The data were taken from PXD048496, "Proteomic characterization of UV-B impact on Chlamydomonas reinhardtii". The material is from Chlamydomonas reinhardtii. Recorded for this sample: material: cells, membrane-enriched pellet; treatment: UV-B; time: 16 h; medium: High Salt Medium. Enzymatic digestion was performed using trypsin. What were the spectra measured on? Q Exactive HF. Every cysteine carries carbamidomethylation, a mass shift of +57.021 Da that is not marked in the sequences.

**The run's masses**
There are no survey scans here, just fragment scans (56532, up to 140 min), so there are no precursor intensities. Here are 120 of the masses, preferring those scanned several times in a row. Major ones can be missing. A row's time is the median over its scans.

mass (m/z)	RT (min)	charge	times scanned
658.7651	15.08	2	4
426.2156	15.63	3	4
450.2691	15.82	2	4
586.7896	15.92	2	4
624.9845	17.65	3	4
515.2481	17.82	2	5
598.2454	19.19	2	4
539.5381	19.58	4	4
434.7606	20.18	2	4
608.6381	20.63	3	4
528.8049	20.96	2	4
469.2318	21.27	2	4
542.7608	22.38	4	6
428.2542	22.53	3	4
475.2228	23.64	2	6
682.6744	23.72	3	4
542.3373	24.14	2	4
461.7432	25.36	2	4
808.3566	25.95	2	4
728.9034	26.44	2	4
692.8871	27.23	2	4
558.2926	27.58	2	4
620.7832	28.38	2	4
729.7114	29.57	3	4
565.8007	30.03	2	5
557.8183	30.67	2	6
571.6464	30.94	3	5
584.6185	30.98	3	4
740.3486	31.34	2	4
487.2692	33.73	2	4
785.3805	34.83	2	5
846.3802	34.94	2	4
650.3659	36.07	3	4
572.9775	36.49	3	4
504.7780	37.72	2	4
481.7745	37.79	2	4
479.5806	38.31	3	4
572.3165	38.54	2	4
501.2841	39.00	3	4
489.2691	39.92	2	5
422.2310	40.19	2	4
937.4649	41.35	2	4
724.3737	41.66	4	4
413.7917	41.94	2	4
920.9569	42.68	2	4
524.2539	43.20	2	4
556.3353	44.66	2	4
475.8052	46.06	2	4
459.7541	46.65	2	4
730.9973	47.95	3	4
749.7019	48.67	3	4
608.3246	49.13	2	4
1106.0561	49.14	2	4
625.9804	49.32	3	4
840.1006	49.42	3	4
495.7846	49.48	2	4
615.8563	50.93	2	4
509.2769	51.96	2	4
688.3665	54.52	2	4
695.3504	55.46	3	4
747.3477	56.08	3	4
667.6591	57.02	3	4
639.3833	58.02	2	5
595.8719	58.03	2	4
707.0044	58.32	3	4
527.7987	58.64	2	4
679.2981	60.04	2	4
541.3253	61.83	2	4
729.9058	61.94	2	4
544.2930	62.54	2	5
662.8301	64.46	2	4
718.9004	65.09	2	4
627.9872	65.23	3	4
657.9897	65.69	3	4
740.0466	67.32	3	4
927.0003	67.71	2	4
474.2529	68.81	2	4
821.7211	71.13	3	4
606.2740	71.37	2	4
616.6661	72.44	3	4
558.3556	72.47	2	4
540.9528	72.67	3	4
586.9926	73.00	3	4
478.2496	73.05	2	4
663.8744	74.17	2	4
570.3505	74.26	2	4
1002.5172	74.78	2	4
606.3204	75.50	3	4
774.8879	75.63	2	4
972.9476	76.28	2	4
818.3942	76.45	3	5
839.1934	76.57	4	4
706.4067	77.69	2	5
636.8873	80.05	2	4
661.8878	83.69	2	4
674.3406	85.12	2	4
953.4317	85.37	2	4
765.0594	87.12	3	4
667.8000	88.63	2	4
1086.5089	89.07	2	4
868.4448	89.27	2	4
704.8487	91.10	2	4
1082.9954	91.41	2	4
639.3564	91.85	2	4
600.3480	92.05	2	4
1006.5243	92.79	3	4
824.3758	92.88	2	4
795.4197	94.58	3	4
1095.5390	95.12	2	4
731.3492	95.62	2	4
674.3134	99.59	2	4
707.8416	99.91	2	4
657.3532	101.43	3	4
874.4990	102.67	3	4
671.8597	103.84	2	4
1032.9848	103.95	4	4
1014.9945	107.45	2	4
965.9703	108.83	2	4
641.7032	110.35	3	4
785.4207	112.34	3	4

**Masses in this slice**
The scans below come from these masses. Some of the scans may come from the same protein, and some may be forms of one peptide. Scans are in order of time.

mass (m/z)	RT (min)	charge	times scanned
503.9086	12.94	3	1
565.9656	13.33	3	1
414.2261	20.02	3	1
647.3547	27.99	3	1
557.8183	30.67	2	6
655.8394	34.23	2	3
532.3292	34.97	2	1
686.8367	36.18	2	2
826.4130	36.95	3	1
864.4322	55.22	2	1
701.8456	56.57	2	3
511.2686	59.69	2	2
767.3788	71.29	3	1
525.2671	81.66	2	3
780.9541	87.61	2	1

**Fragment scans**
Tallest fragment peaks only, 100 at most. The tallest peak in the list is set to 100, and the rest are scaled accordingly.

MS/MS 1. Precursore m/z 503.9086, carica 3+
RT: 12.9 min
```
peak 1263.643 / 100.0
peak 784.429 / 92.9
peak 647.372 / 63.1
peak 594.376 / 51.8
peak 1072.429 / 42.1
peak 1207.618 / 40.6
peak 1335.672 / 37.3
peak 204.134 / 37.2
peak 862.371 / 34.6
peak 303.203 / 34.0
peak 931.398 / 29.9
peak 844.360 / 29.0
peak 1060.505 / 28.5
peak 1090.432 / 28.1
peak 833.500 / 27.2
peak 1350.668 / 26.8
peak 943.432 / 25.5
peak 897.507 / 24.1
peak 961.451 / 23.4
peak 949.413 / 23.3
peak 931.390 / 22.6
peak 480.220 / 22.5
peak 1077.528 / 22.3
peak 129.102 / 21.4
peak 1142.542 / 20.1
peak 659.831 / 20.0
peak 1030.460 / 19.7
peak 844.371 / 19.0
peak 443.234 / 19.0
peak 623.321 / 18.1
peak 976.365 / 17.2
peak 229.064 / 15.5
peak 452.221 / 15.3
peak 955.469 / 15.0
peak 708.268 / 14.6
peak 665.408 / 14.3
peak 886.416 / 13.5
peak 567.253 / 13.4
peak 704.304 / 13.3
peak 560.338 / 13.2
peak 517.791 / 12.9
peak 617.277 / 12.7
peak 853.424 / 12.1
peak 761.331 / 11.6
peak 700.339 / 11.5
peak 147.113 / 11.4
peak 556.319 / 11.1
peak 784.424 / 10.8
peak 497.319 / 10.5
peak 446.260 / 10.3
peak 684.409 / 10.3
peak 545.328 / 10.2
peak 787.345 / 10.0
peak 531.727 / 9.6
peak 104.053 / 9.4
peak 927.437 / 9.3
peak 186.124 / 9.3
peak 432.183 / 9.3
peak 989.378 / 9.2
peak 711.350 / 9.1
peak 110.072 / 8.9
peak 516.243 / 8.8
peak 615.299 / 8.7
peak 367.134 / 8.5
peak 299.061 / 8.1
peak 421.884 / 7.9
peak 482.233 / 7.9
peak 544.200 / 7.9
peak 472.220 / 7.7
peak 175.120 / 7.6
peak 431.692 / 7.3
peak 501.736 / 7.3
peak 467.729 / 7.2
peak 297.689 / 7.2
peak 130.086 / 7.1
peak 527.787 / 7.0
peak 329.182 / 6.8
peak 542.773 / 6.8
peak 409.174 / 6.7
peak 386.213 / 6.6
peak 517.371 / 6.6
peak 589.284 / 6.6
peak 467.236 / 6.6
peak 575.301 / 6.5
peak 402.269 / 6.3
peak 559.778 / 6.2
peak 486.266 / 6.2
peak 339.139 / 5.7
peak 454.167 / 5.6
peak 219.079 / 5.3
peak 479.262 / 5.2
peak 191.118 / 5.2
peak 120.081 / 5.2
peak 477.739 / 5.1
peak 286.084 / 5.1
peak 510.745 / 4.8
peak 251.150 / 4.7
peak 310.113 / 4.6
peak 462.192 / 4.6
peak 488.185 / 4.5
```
Peaks accounted for:
1263.643 y13
784.429 y8
647.372 y7
204.134 y2
303.203 y3
1090.432 b11-H2O
1350.668 y14
897.507 y9
129.102 y1-H2O
623.321 y13-H2O^2
229.064 b2-H2O
708.268 b7-H2O
560.338 y6
517.791 y10^2
147.113 y1
104.053 immonium M
186.124 y2-H2O
432.183 b8^2
989.378 b10-H2O
110.072 immonium H
367.134 GGDH internal
421.884 y13^3
130.086 y1-NH3
575.301 y11^2
402.269 y4
219.079 a2
286.084 b3-H2O
310.113 GDH internal
ID: [Formyl]-MSGGDHLHSGTVVGK
Estimated probability: 80%
Protein: Ribulose bisphosphate carboxylase large chain (rbcL, P00877), if the peptide is right

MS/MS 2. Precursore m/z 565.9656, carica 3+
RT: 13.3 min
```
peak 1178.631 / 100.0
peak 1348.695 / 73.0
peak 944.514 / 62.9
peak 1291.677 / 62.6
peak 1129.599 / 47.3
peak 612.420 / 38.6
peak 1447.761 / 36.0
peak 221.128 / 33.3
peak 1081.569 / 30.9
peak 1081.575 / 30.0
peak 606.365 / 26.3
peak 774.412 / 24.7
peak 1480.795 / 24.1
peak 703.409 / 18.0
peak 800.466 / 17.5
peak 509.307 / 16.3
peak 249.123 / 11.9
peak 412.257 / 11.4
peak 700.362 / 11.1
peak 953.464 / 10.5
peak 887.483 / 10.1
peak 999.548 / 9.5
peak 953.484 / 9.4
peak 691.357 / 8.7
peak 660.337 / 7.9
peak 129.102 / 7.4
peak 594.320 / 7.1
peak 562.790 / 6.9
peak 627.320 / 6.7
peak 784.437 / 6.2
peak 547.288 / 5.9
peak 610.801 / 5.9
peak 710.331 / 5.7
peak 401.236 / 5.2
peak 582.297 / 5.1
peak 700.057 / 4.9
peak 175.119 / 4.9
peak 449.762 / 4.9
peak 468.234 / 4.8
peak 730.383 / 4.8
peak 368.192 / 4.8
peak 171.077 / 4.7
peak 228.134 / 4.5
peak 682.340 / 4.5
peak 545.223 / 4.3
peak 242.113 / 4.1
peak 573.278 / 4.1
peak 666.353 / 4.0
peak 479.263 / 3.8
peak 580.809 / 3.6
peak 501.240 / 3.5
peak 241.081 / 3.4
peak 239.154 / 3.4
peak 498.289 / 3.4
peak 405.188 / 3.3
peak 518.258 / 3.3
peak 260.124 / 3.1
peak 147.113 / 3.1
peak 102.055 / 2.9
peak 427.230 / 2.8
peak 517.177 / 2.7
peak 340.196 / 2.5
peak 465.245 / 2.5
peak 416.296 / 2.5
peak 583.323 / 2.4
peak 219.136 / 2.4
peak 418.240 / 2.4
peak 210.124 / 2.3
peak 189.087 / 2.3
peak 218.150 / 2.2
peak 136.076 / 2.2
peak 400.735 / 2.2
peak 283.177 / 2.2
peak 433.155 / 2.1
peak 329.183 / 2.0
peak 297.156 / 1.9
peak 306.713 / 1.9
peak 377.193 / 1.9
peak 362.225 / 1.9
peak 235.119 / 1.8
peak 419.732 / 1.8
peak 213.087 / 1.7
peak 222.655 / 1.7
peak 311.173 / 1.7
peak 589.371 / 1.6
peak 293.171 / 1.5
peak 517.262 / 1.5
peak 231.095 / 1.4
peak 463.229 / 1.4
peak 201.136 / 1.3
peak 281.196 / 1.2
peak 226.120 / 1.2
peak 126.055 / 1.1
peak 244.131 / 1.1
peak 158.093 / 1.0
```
Peaks accounted for:
1178.631 y10
1348.695 y12
944.514 y8
1291.677 y11
1447.761 y13
221.128 a2
1081.575 y9
774.412 y6
249.123 b2
887.483 y7
129.102 y1-H2O
547.288 y4
171.077 GP[Oxidation] internal
228.134 QV internal
580.809 y10-H2O^2
405.188 GP[Oxidation]PH internal
518.258 b5
147.113 y1
102.055 immonium E
418.240 y3
235.119 PH internal
517.262 b10-NH3^2
244.131 y2-H2O
ID: TFVGP[Oxidation]PHGIQVERDK
Estimated probability: 85%
Protein: Ribulose bisphosphate carboxylase large chain (rbcL, P00877)

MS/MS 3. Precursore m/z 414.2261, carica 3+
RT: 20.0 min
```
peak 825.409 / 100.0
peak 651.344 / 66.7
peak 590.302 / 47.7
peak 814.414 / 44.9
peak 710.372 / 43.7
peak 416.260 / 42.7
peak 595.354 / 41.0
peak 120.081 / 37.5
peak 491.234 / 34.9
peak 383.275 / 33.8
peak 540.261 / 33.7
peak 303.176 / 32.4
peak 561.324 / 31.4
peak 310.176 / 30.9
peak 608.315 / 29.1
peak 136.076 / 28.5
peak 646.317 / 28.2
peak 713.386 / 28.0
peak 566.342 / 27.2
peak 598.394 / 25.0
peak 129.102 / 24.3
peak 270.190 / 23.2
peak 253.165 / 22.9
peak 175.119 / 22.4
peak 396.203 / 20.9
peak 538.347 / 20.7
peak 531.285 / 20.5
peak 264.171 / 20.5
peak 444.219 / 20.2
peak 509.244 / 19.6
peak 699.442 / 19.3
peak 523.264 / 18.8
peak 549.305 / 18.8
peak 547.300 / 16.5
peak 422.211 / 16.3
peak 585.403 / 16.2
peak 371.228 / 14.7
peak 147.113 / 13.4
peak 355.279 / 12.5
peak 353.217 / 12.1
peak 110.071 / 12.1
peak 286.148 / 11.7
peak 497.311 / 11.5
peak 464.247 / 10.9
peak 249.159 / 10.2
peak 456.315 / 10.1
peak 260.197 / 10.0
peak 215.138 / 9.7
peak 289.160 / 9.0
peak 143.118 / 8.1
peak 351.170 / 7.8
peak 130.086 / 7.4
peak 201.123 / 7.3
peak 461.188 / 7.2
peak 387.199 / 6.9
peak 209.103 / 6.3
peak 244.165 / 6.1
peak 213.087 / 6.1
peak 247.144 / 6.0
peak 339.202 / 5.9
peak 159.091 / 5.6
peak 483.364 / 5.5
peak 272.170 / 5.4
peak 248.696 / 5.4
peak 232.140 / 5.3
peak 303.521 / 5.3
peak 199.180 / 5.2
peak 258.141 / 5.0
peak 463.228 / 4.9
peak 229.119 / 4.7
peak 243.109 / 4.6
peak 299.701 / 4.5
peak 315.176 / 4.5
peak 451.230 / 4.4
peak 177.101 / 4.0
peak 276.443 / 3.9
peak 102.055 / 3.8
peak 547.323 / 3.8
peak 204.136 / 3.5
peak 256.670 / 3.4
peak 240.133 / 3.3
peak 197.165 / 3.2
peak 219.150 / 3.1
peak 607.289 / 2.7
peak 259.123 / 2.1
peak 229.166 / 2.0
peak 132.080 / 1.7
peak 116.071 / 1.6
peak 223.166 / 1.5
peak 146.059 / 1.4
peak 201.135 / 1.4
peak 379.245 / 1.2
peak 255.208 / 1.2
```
Peaks accounted for:
825.409 b7
710.372 b6
416.260 y3
595.354 b5
383.275 b3
303.176 y2
646.317 y5
270.190 b2
253.165 b2-NH3
175.119 y1
531.285 y4
355.279 a3
286.148 y2-NH3
ID: LRLPDDDLQR
Estimated probability: 99%
Protein: Cullin family profile domain-containing protein (CHLRE_17g734400v5, A0A2K3CR94)

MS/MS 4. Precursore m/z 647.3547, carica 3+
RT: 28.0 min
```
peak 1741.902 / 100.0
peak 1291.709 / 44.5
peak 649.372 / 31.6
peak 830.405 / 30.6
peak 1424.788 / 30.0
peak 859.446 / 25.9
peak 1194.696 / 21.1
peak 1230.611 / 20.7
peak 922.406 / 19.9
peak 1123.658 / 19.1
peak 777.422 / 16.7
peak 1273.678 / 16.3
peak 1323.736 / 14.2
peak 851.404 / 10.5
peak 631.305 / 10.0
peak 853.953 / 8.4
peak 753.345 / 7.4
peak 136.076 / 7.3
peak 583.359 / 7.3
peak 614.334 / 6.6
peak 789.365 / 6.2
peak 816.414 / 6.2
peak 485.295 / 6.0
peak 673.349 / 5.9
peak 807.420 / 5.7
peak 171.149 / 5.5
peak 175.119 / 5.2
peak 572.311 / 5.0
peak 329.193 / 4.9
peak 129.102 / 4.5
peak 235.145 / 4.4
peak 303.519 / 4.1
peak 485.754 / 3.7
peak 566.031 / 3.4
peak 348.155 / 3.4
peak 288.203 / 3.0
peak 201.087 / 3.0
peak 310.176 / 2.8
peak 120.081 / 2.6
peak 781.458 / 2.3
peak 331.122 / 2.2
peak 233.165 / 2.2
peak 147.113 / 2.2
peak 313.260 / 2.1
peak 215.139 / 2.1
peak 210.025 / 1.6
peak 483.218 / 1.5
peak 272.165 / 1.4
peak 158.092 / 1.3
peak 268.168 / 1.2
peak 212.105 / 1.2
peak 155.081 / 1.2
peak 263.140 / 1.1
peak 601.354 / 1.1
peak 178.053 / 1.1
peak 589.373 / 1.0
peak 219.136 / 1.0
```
Peaks accounted for:
1741.902 y16
1424.788 y13
1194.696 y11
1123.658 y10
777.422 y14^2
1323.736 y12
614.334 y17^3
485.295 y4
171.149 a2
175.119 y1
329.193 y3
201.087 EA internal
215.139 TI internal
158.092 y1-NH3
268.168 b3-H2O
155.081 PG internal
ID: VVSTETEAPTIVLDRPGR
Estimated probability: 99%
Protein: Uncharacterized protein (CHLRE_06g267600v5, A8HWI0)

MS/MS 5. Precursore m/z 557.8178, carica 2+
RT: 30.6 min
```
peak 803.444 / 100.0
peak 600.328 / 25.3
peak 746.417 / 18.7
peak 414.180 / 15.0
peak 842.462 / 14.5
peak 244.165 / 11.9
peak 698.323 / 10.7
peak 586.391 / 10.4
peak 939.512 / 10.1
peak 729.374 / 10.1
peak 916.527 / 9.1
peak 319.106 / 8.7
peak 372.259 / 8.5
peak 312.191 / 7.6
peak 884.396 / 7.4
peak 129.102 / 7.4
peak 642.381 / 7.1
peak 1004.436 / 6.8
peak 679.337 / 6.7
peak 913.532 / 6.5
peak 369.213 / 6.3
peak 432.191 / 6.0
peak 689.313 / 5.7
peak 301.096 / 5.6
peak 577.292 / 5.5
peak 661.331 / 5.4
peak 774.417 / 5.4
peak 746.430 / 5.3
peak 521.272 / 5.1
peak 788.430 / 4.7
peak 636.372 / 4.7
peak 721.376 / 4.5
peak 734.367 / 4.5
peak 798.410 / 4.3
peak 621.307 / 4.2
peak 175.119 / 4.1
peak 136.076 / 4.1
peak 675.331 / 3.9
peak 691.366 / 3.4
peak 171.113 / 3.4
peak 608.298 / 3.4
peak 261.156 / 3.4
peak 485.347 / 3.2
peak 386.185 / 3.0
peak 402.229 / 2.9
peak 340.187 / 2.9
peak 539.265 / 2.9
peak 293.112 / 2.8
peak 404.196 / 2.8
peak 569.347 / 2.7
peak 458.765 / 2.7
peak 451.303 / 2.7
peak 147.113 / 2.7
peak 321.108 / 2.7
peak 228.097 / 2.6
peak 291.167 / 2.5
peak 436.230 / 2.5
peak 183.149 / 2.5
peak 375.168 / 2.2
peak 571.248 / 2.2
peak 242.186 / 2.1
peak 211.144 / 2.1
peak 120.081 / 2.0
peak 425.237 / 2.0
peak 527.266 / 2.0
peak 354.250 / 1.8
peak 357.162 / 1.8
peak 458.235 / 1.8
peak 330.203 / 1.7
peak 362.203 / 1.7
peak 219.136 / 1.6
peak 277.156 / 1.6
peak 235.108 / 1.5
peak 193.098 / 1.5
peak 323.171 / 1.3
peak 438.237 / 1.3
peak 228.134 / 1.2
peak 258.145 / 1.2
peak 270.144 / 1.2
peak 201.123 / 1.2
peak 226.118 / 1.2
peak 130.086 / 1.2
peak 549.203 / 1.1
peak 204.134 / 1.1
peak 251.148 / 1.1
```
Peaks accounted for:
803.444 y7
746.417 y6
244.165 y2
586.391 y5
916.527 y8
319.106 GCT internal
372.259 y3
312.191 b3
129.102 y1-H2O
369.213 b4
432.191 LGCT internal
301.096 GCT-H2O internal
171.113 a2
485.347 y4
402.229 y7^2
458.765 y8^2
147.113 y1
375.168 CTI internal
354.250 y3-H2O
130.086 y1-NH3
ID: [Formyl]-GLLGCTIKPK
Estimated probability: 85%
Protein: Ribulose bisphosphate carboxylase large chain (rbcL, P00877)

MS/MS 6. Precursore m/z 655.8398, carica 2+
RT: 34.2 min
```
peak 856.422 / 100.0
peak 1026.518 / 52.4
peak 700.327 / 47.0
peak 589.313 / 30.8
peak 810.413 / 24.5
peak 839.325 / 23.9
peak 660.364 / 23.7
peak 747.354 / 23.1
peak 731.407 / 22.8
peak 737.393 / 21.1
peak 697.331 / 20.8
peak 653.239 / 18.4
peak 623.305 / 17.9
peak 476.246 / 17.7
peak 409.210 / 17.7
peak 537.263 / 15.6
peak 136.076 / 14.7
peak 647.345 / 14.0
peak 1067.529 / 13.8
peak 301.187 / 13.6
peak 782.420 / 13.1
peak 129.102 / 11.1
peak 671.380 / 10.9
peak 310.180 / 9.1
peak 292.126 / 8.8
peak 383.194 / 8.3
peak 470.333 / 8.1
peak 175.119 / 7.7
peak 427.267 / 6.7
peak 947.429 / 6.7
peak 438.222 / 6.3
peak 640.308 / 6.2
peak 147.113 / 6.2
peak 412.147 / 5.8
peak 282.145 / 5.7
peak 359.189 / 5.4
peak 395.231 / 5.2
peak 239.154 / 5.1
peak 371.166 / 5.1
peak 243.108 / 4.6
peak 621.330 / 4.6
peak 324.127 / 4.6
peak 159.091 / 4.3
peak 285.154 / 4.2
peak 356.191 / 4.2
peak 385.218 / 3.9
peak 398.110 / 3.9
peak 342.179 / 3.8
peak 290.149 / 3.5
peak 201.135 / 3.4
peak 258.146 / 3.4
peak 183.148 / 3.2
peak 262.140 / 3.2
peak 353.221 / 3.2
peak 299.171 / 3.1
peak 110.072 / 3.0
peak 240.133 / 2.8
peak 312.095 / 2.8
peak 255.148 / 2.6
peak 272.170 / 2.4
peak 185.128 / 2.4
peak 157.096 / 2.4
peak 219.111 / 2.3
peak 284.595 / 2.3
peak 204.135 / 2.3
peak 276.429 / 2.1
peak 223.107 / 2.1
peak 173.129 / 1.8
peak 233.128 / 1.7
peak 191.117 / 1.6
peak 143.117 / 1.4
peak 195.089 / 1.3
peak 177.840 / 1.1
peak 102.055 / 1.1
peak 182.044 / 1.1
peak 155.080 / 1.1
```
Peaks accounted for:
856.422 y7
1026.518 y9
700.327 y5
476.246 y8-H2O^2
409.210 y3
537.263 y4
136.076 immonium Y
129.102 a2
147.113 y1
243.108 GQG internal
285.154 b3
356.191 GQGL internal
342.179 b4
262.140 y2
299.171 QGL internal
157.096 b2
ID: VGQGLGVYQFDK
Estimated probability: 99%
Protein: Ferritin (Fer1, Q8LRU1)

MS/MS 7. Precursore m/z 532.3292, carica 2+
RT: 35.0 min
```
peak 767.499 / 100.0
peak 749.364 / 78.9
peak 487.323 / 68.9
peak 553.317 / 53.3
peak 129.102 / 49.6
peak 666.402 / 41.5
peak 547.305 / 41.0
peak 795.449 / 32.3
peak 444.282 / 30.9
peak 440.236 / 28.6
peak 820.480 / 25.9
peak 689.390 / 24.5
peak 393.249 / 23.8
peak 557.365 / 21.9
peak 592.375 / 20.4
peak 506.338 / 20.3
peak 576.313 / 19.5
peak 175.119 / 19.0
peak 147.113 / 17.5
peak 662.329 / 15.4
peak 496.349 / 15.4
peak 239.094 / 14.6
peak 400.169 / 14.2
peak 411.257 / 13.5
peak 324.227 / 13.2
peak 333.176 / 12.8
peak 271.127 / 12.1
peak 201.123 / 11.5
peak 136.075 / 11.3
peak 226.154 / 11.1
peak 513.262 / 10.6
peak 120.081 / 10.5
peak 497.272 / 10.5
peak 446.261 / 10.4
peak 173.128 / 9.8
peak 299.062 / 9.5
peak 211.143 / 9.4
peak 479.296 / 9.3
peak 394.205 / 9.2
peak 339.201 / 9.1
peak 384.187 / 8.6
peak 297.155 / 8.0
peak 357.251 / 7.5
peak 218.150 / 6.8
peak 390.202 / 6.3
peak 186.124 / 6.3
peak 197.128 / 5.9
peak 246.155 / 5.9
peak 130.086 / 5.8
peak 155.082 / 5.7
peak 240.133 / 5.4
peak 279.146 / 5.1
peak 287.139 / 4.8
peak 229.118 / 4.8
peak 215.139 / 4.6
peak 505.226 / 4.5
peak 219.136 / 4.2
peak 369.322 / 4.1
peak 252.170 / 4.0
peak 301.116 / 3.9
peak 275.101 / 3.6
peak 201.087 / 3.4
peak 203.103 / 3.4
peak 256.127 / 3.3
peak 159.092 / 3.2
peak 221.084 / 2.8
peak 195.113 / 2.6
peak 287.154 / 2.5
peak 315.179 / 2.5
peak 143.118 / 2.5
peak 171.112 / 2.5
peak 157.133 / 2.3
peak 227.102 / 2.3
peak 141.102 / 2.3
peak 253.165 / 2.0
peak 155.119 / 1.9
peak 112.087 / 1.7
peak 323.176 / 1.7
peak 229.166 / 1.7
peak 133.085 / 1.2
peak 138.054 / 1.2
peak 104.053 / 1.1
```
Peaks accounted for:
129.102 y1-H2O
820.480 b8
689.390 b7-H2O
147.113 y1
226.154 y2-H2O
497.272 b5
384.187 b4
357.251 y3
130.086 y1-NH3
287.139 b3
ID: SQAPLLPLPK
Estimated probability: 40%
Protein: Protein kinase domain-containing protein (CHLRE_01g011800v5, A0A2K3E5H5), if the peptide is right

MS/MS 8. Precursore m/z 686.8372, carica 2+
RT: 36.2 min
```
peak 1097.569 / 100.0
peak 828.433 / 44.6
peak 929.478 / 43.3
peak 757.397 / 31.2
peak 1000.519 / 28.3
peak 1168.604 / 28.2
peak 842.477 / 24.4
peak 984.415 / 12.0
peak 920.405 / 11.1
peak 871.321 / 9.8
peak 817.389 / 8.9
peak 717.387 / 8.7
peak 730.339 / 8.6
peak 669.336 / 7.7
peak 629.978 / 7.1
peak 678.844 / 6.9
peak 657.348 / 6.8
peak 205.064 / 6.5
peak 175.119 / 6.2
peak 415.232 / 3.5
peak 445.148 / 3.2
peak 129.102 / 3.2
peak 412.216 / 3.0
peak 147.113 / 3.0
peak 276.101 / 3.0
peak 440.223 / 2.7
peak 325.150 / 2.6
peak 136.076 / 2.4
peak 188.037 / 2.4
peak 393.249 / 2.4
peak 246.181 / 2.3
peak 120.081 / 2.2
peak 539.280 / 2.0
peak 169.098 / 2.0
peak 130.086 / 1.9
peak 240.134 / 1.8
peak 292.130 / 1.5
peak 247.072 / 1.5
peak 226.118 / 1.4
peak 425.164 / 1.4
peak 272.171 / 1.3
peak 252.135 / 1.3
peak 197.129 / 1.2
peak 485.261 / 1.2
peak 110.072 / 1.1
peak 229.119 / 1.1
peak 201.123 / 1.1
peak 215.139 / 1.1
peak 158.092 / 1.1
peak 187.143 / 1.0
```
Peaks accounted for:
1097.569 y11
828.433 y8
929.478 y9
757.397 y7
1000.519 y10
1168.604 y12
669.336 y6-NH3
205.064 b2
175.119 y1
412.216 PATAA internal
276.101 b3
120.081 immonium F
169.098 AP internal
240.134 APA internal
158.092 y1-NH3
ID: GM[Oxidation]APATAAPFN[Ammonia-loss]GLR
Estimated probability: 70%
Protein: Uncharacterized protein (CHLRE_02g079800v5, A0A2K3E0I6), if the peptide is right

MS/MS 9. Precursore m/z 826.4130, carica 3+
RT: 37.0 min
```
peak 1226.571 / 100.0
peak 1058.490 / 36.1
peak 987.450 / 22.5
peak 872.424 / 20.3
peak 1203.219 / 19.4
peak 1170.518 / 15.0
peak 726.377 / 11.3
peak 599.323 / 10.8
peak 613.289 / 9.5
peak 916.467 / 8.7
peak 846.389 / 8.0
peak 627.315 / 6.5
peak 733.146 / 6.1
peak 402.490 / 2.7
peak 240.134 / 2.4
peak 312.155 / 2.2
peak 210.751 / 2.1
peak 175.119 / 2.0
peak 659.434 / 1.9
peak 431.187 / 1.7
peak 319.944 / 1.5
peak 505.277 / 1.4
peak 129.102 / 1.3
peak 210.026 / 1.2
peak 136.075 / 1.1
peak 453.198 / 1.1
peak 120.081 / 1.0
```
Peaks accounted for:
1226.571 y12
1058.490 y10
987.450 y9
872.424 y8
726.377 b8
599.323 y5
613.289 b7
240.134 PAA internal
175.119 y1
ID: VAAGADQLPEVTVPAAN[Deamidated]GSEPQQAR
Estimated probability: 90%
Protein: Uncharacterized protein (CHLRE_02g111800v5, A0A2K3E312)

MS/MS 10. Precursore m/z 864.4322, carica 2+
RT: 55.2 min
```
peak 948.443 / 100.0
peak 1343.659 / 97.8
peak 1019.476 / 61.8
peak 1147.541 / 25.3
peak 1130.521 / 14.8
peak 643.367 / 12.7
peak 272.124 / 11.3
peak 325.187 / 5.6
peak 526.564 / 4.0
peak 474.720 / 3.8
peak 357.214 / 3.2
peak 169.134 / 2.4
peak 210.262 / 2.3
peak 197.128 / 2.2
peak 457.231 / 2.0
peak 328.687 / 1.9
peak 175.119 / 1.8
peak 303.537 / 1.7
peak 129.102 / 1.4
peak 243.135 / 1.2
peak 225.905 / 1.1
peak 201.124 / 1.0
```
Peaks accounted for:
948.443 y8
1343.659 y12
1019.476 y9
1147.541 y10
1130.521 y10-NH3
272.124 b3
325.187 PVQ internal
474.720 y8^2
169.134 PV-CO internal
197.128 PV internal
175.119 y1
129.102 a2
ID: VGDLPVQAPGEDLDFR
Estimated probability: 90%
Protein: 4-hydroxy-3-methylbut-2-en-1-yl diphosphate synthase (ferredoxin), chloroplastic (HDS, Q4VKB7)

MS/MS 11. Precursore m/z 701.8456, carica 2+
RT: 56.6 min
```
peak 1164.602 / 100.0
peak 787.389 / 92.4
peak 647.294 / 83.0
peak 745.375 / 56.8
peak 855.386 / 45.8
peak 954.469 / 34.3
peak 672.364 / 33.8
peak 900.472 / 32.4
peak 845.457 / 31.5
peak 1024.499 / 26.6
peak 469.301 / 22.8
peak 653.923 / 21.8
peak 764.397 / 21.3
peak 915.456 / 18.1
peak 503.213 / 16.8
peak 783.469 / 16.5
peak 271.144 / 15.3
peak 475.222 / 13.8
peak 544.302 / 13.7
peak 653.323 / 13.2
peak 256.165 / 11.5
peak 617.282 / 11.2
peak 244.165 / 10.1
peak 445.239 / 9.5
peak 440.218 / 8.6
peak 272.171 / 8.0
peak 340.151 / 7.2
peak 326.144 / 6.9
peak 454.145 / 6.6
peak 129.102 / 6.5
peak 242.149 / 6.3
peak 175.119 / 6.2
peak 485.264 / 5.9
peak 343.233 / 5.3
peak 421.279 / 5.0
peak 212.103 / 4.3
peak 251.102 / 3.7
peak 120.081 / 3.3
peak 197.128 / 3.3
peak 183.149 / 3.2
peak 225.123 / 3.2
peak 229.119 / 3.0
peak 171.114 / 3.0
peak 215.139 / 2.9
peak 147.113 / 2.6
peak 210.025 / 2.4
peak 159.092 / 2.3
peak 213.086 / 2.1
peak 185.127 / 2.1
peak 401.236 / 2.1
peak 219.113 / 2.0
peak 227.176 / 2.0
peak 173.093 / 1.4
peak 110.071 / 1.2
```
Peaks accounted for: -
ID: not identified

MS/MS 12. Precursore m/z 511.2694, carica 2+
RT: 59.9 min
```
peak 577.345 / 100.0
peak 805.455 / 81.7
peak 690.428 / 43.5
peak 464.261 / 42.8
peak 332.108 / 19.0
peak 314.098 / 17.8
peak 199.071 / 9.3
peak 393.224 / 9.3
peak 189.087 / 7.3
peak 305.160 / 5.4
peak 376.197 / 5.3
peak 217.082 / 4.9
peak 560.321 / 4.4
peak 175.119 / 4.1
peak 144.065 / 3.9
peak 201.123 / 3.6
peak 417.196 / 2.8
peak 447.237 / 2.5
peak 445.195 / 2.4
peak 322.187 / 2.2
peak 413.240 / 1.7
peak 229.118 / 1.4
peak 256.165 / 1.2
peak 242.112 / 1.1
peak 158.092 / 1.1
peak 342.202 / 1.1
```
Peaks accounted for:
577.345 y5
805.455 y7
690.428 y6
464.261 y4
332.108 b3
314.098 b3-H2O
199.071 b2-H2O
393.224 y3
189.087 a2
305.160 y2-NH3
376.197 y3-NH3
217.082 b2
560.321 y5-NH3
175.119 y1
201.123 DI-CO internal
417.196 a4
447.237 y4-NH3
445.195 b4
322.187 y2
413.240 DILA internal
229.118 DI internal
256.165 LAA internal
158.092 y1-NH3
342.202 DIL internal
ID: DTDILAAFR
Estimated probability: 99%
Protein: Ribulose bisphosphate carboxylase large chain (rbcL, P00877)

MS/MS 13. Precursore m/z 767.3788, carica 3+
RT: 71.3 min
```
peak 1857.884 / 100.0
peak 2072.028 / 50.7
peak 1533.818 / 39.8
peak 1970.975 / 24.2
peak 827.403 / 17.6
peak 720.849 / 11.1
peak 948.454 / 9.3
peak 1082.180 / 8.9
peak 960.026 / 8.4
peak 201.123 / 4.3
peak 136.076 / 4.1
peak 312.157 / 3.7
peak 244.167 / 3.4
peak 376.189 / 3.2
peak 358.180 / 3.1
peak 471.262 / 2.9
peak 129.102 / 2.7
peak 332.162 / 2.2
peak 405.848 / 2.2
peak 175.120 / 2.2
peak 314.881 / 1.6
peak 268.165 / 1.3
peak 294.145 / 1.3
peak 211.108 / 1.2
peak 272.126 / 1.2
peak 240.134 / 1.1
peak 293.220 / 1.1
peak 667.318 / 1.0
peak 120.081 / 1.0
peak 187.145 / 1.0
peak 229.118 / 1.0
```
Peaks accounted for:
1857.884 y15
2072.028 y17
1970.975 y16
827.403 y13^2
201.123 a2
136.076 immonium Y
312.157 b3-H2O
175.120 y1
211.108 b2-H2O
120.081 immonium F
229.118 b2
ID: EVTLGFVDLMRDDYVEKDR
Estimated probability: 90%
Protein: Ribulose bisphosphate carboxylase large chain (rbcL, P00877)

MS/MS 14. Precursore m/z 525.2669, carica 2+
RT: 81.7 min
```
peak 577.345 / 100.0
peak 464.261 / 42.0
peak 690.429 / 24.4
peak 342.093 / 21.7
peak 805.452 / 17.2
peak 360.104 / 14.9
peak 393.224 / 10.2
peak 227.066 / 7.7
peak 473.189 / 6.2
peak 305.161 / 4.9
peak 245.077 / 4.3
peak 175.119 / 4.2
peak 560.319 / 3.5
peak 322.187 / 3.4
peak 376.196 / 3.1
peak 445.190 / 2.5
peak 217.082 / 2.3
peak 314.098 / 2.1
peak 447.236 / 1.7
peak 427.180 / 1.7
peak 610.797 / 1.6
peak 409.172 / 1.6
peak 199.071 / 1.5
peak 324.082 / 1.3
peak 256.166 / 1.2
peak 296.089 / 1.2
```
Compared with scan 12, the neutral mass is about 27.99 Da heavier. The peaks in common include that scan's y1, y2, y3, y4, y5, y6 and y7. Moved by the same mass: that scan's b2 to 245.077, b3 to 360.104, b4 to 473.189.
Peaks accounted for:
577.345 y5
464.261 y4
690.429 y6
342.093 b3-H2O
805.452 y7
360.104 b3
393.224 y3
227.066 b2-H2O
473.189 b4
305.161 y2-NH3
245.077 b2
175.119 y1
560.319 y5-NH3
322.187 y2
376.196 y3-NH3
445.190 a4
217.082 a2
447.236 y4-NH3
256.166 LAA internal
ID: [Formyl]-DTDILAAFR
Estimated probability: 90%
Protein: Ribulose bisphosphate carboxylase large chain (rbcL, P00877)

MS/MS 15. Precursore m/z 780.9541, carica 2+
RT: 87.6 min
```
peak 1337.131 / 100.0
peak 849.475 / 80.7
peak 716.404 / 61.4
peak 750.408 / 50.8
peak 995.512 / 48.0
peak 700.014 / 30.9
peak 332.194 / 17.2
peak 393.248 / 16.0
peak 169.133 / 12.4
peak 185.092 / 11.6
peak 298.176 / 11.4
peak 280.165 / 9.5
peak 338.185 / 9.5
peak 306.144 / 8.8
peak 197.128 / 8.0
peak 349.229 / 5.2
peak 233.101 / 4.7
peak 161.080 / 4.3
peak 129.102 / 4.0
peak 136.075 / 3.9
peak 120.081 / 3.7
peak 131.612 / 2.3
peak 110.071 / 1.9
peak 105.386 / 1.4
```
Peaks accounted for:
849.475 y9
750.408 y8
332.194 y4
185.092 b2-H2O
298.176 TVP internal
280.165 TVP-H2O internal
306.144 TGF internal
129.102 y1-H2O
120.081 immonium F
ID: TTVPVTIVTGFLGAGK
Estimated probability: 60%
Protein: CobW C-terminal domain-containing protein (CHLRE_01g052000v5, A0A2K3E861), if the peptide is right

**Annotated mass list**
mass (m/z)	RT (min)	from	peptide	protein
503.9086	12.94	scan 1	[Formyl]-MSGGDHLHSGTVVGK (uncertain)	rbcL, if the peptide is right
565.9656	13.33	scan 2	TFVGP[Oxidation]PHGIQVERDK	rbcL
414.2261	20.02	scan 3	LRLPDDDLQR	Cullin family profile domain-containing protein (A0A2K3CR94)
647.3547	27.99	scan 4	VVSTETEAPTIVLDRPGR	Uncharacterized protein (A8HWI0)
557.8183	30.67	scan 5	[Formyl]-GLLGCTIKPK	rbcL
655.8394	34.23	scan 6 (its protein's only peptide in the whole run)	VGQGLGVYQFDK	Fer1 (rests on one peptide)
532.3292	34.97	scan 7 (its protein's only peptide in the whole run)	SQAPLLPLPK (only a guess)	Protein kinase domain-containing protein (A0A2K3E5H5), if the peptide is right (rests on one peptide)
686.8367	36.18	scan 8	GM[Oxidation]APATAAPFN[Ammonia-loss]GLR (uncertain)	Uncharacterized protein (A0A2K3E0I6), if the peptide is right
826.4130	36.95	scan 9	VAAGADQLPEVTVPAAN[Deamidated]GSEPQQAR	Uncharacterized protein (A0A2K3E312)
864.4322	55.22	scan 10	VGDLPVQAPGEDLDFR	HDS
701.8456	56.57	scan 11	unassigned	-
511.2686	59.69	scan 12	DTDILAAFR	rbcL
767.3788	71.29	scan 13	EVTLGFVDLMRDDYVEKDR	rbcL
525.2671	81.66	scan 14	[Formyl]-DTDILAAFR	rbcL
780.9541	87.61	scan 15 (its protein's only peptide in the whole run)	TTVPVTIVTGFLGAGK (uncertain)	CobW C-terminal domain-containing protein (A0A2K3E861), if the peptide is right (rests on one peptide)

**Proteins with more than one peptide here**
- Scans 2, 5, 12, 13 and 14: 4 peptides of Ribulose bisphosphate carboxylase large chain (rbcL, P00877). These scans cover residues 33-41, 147-161, 168-177 and 340-358 of its 475 residues. Scan 1 may belong here too.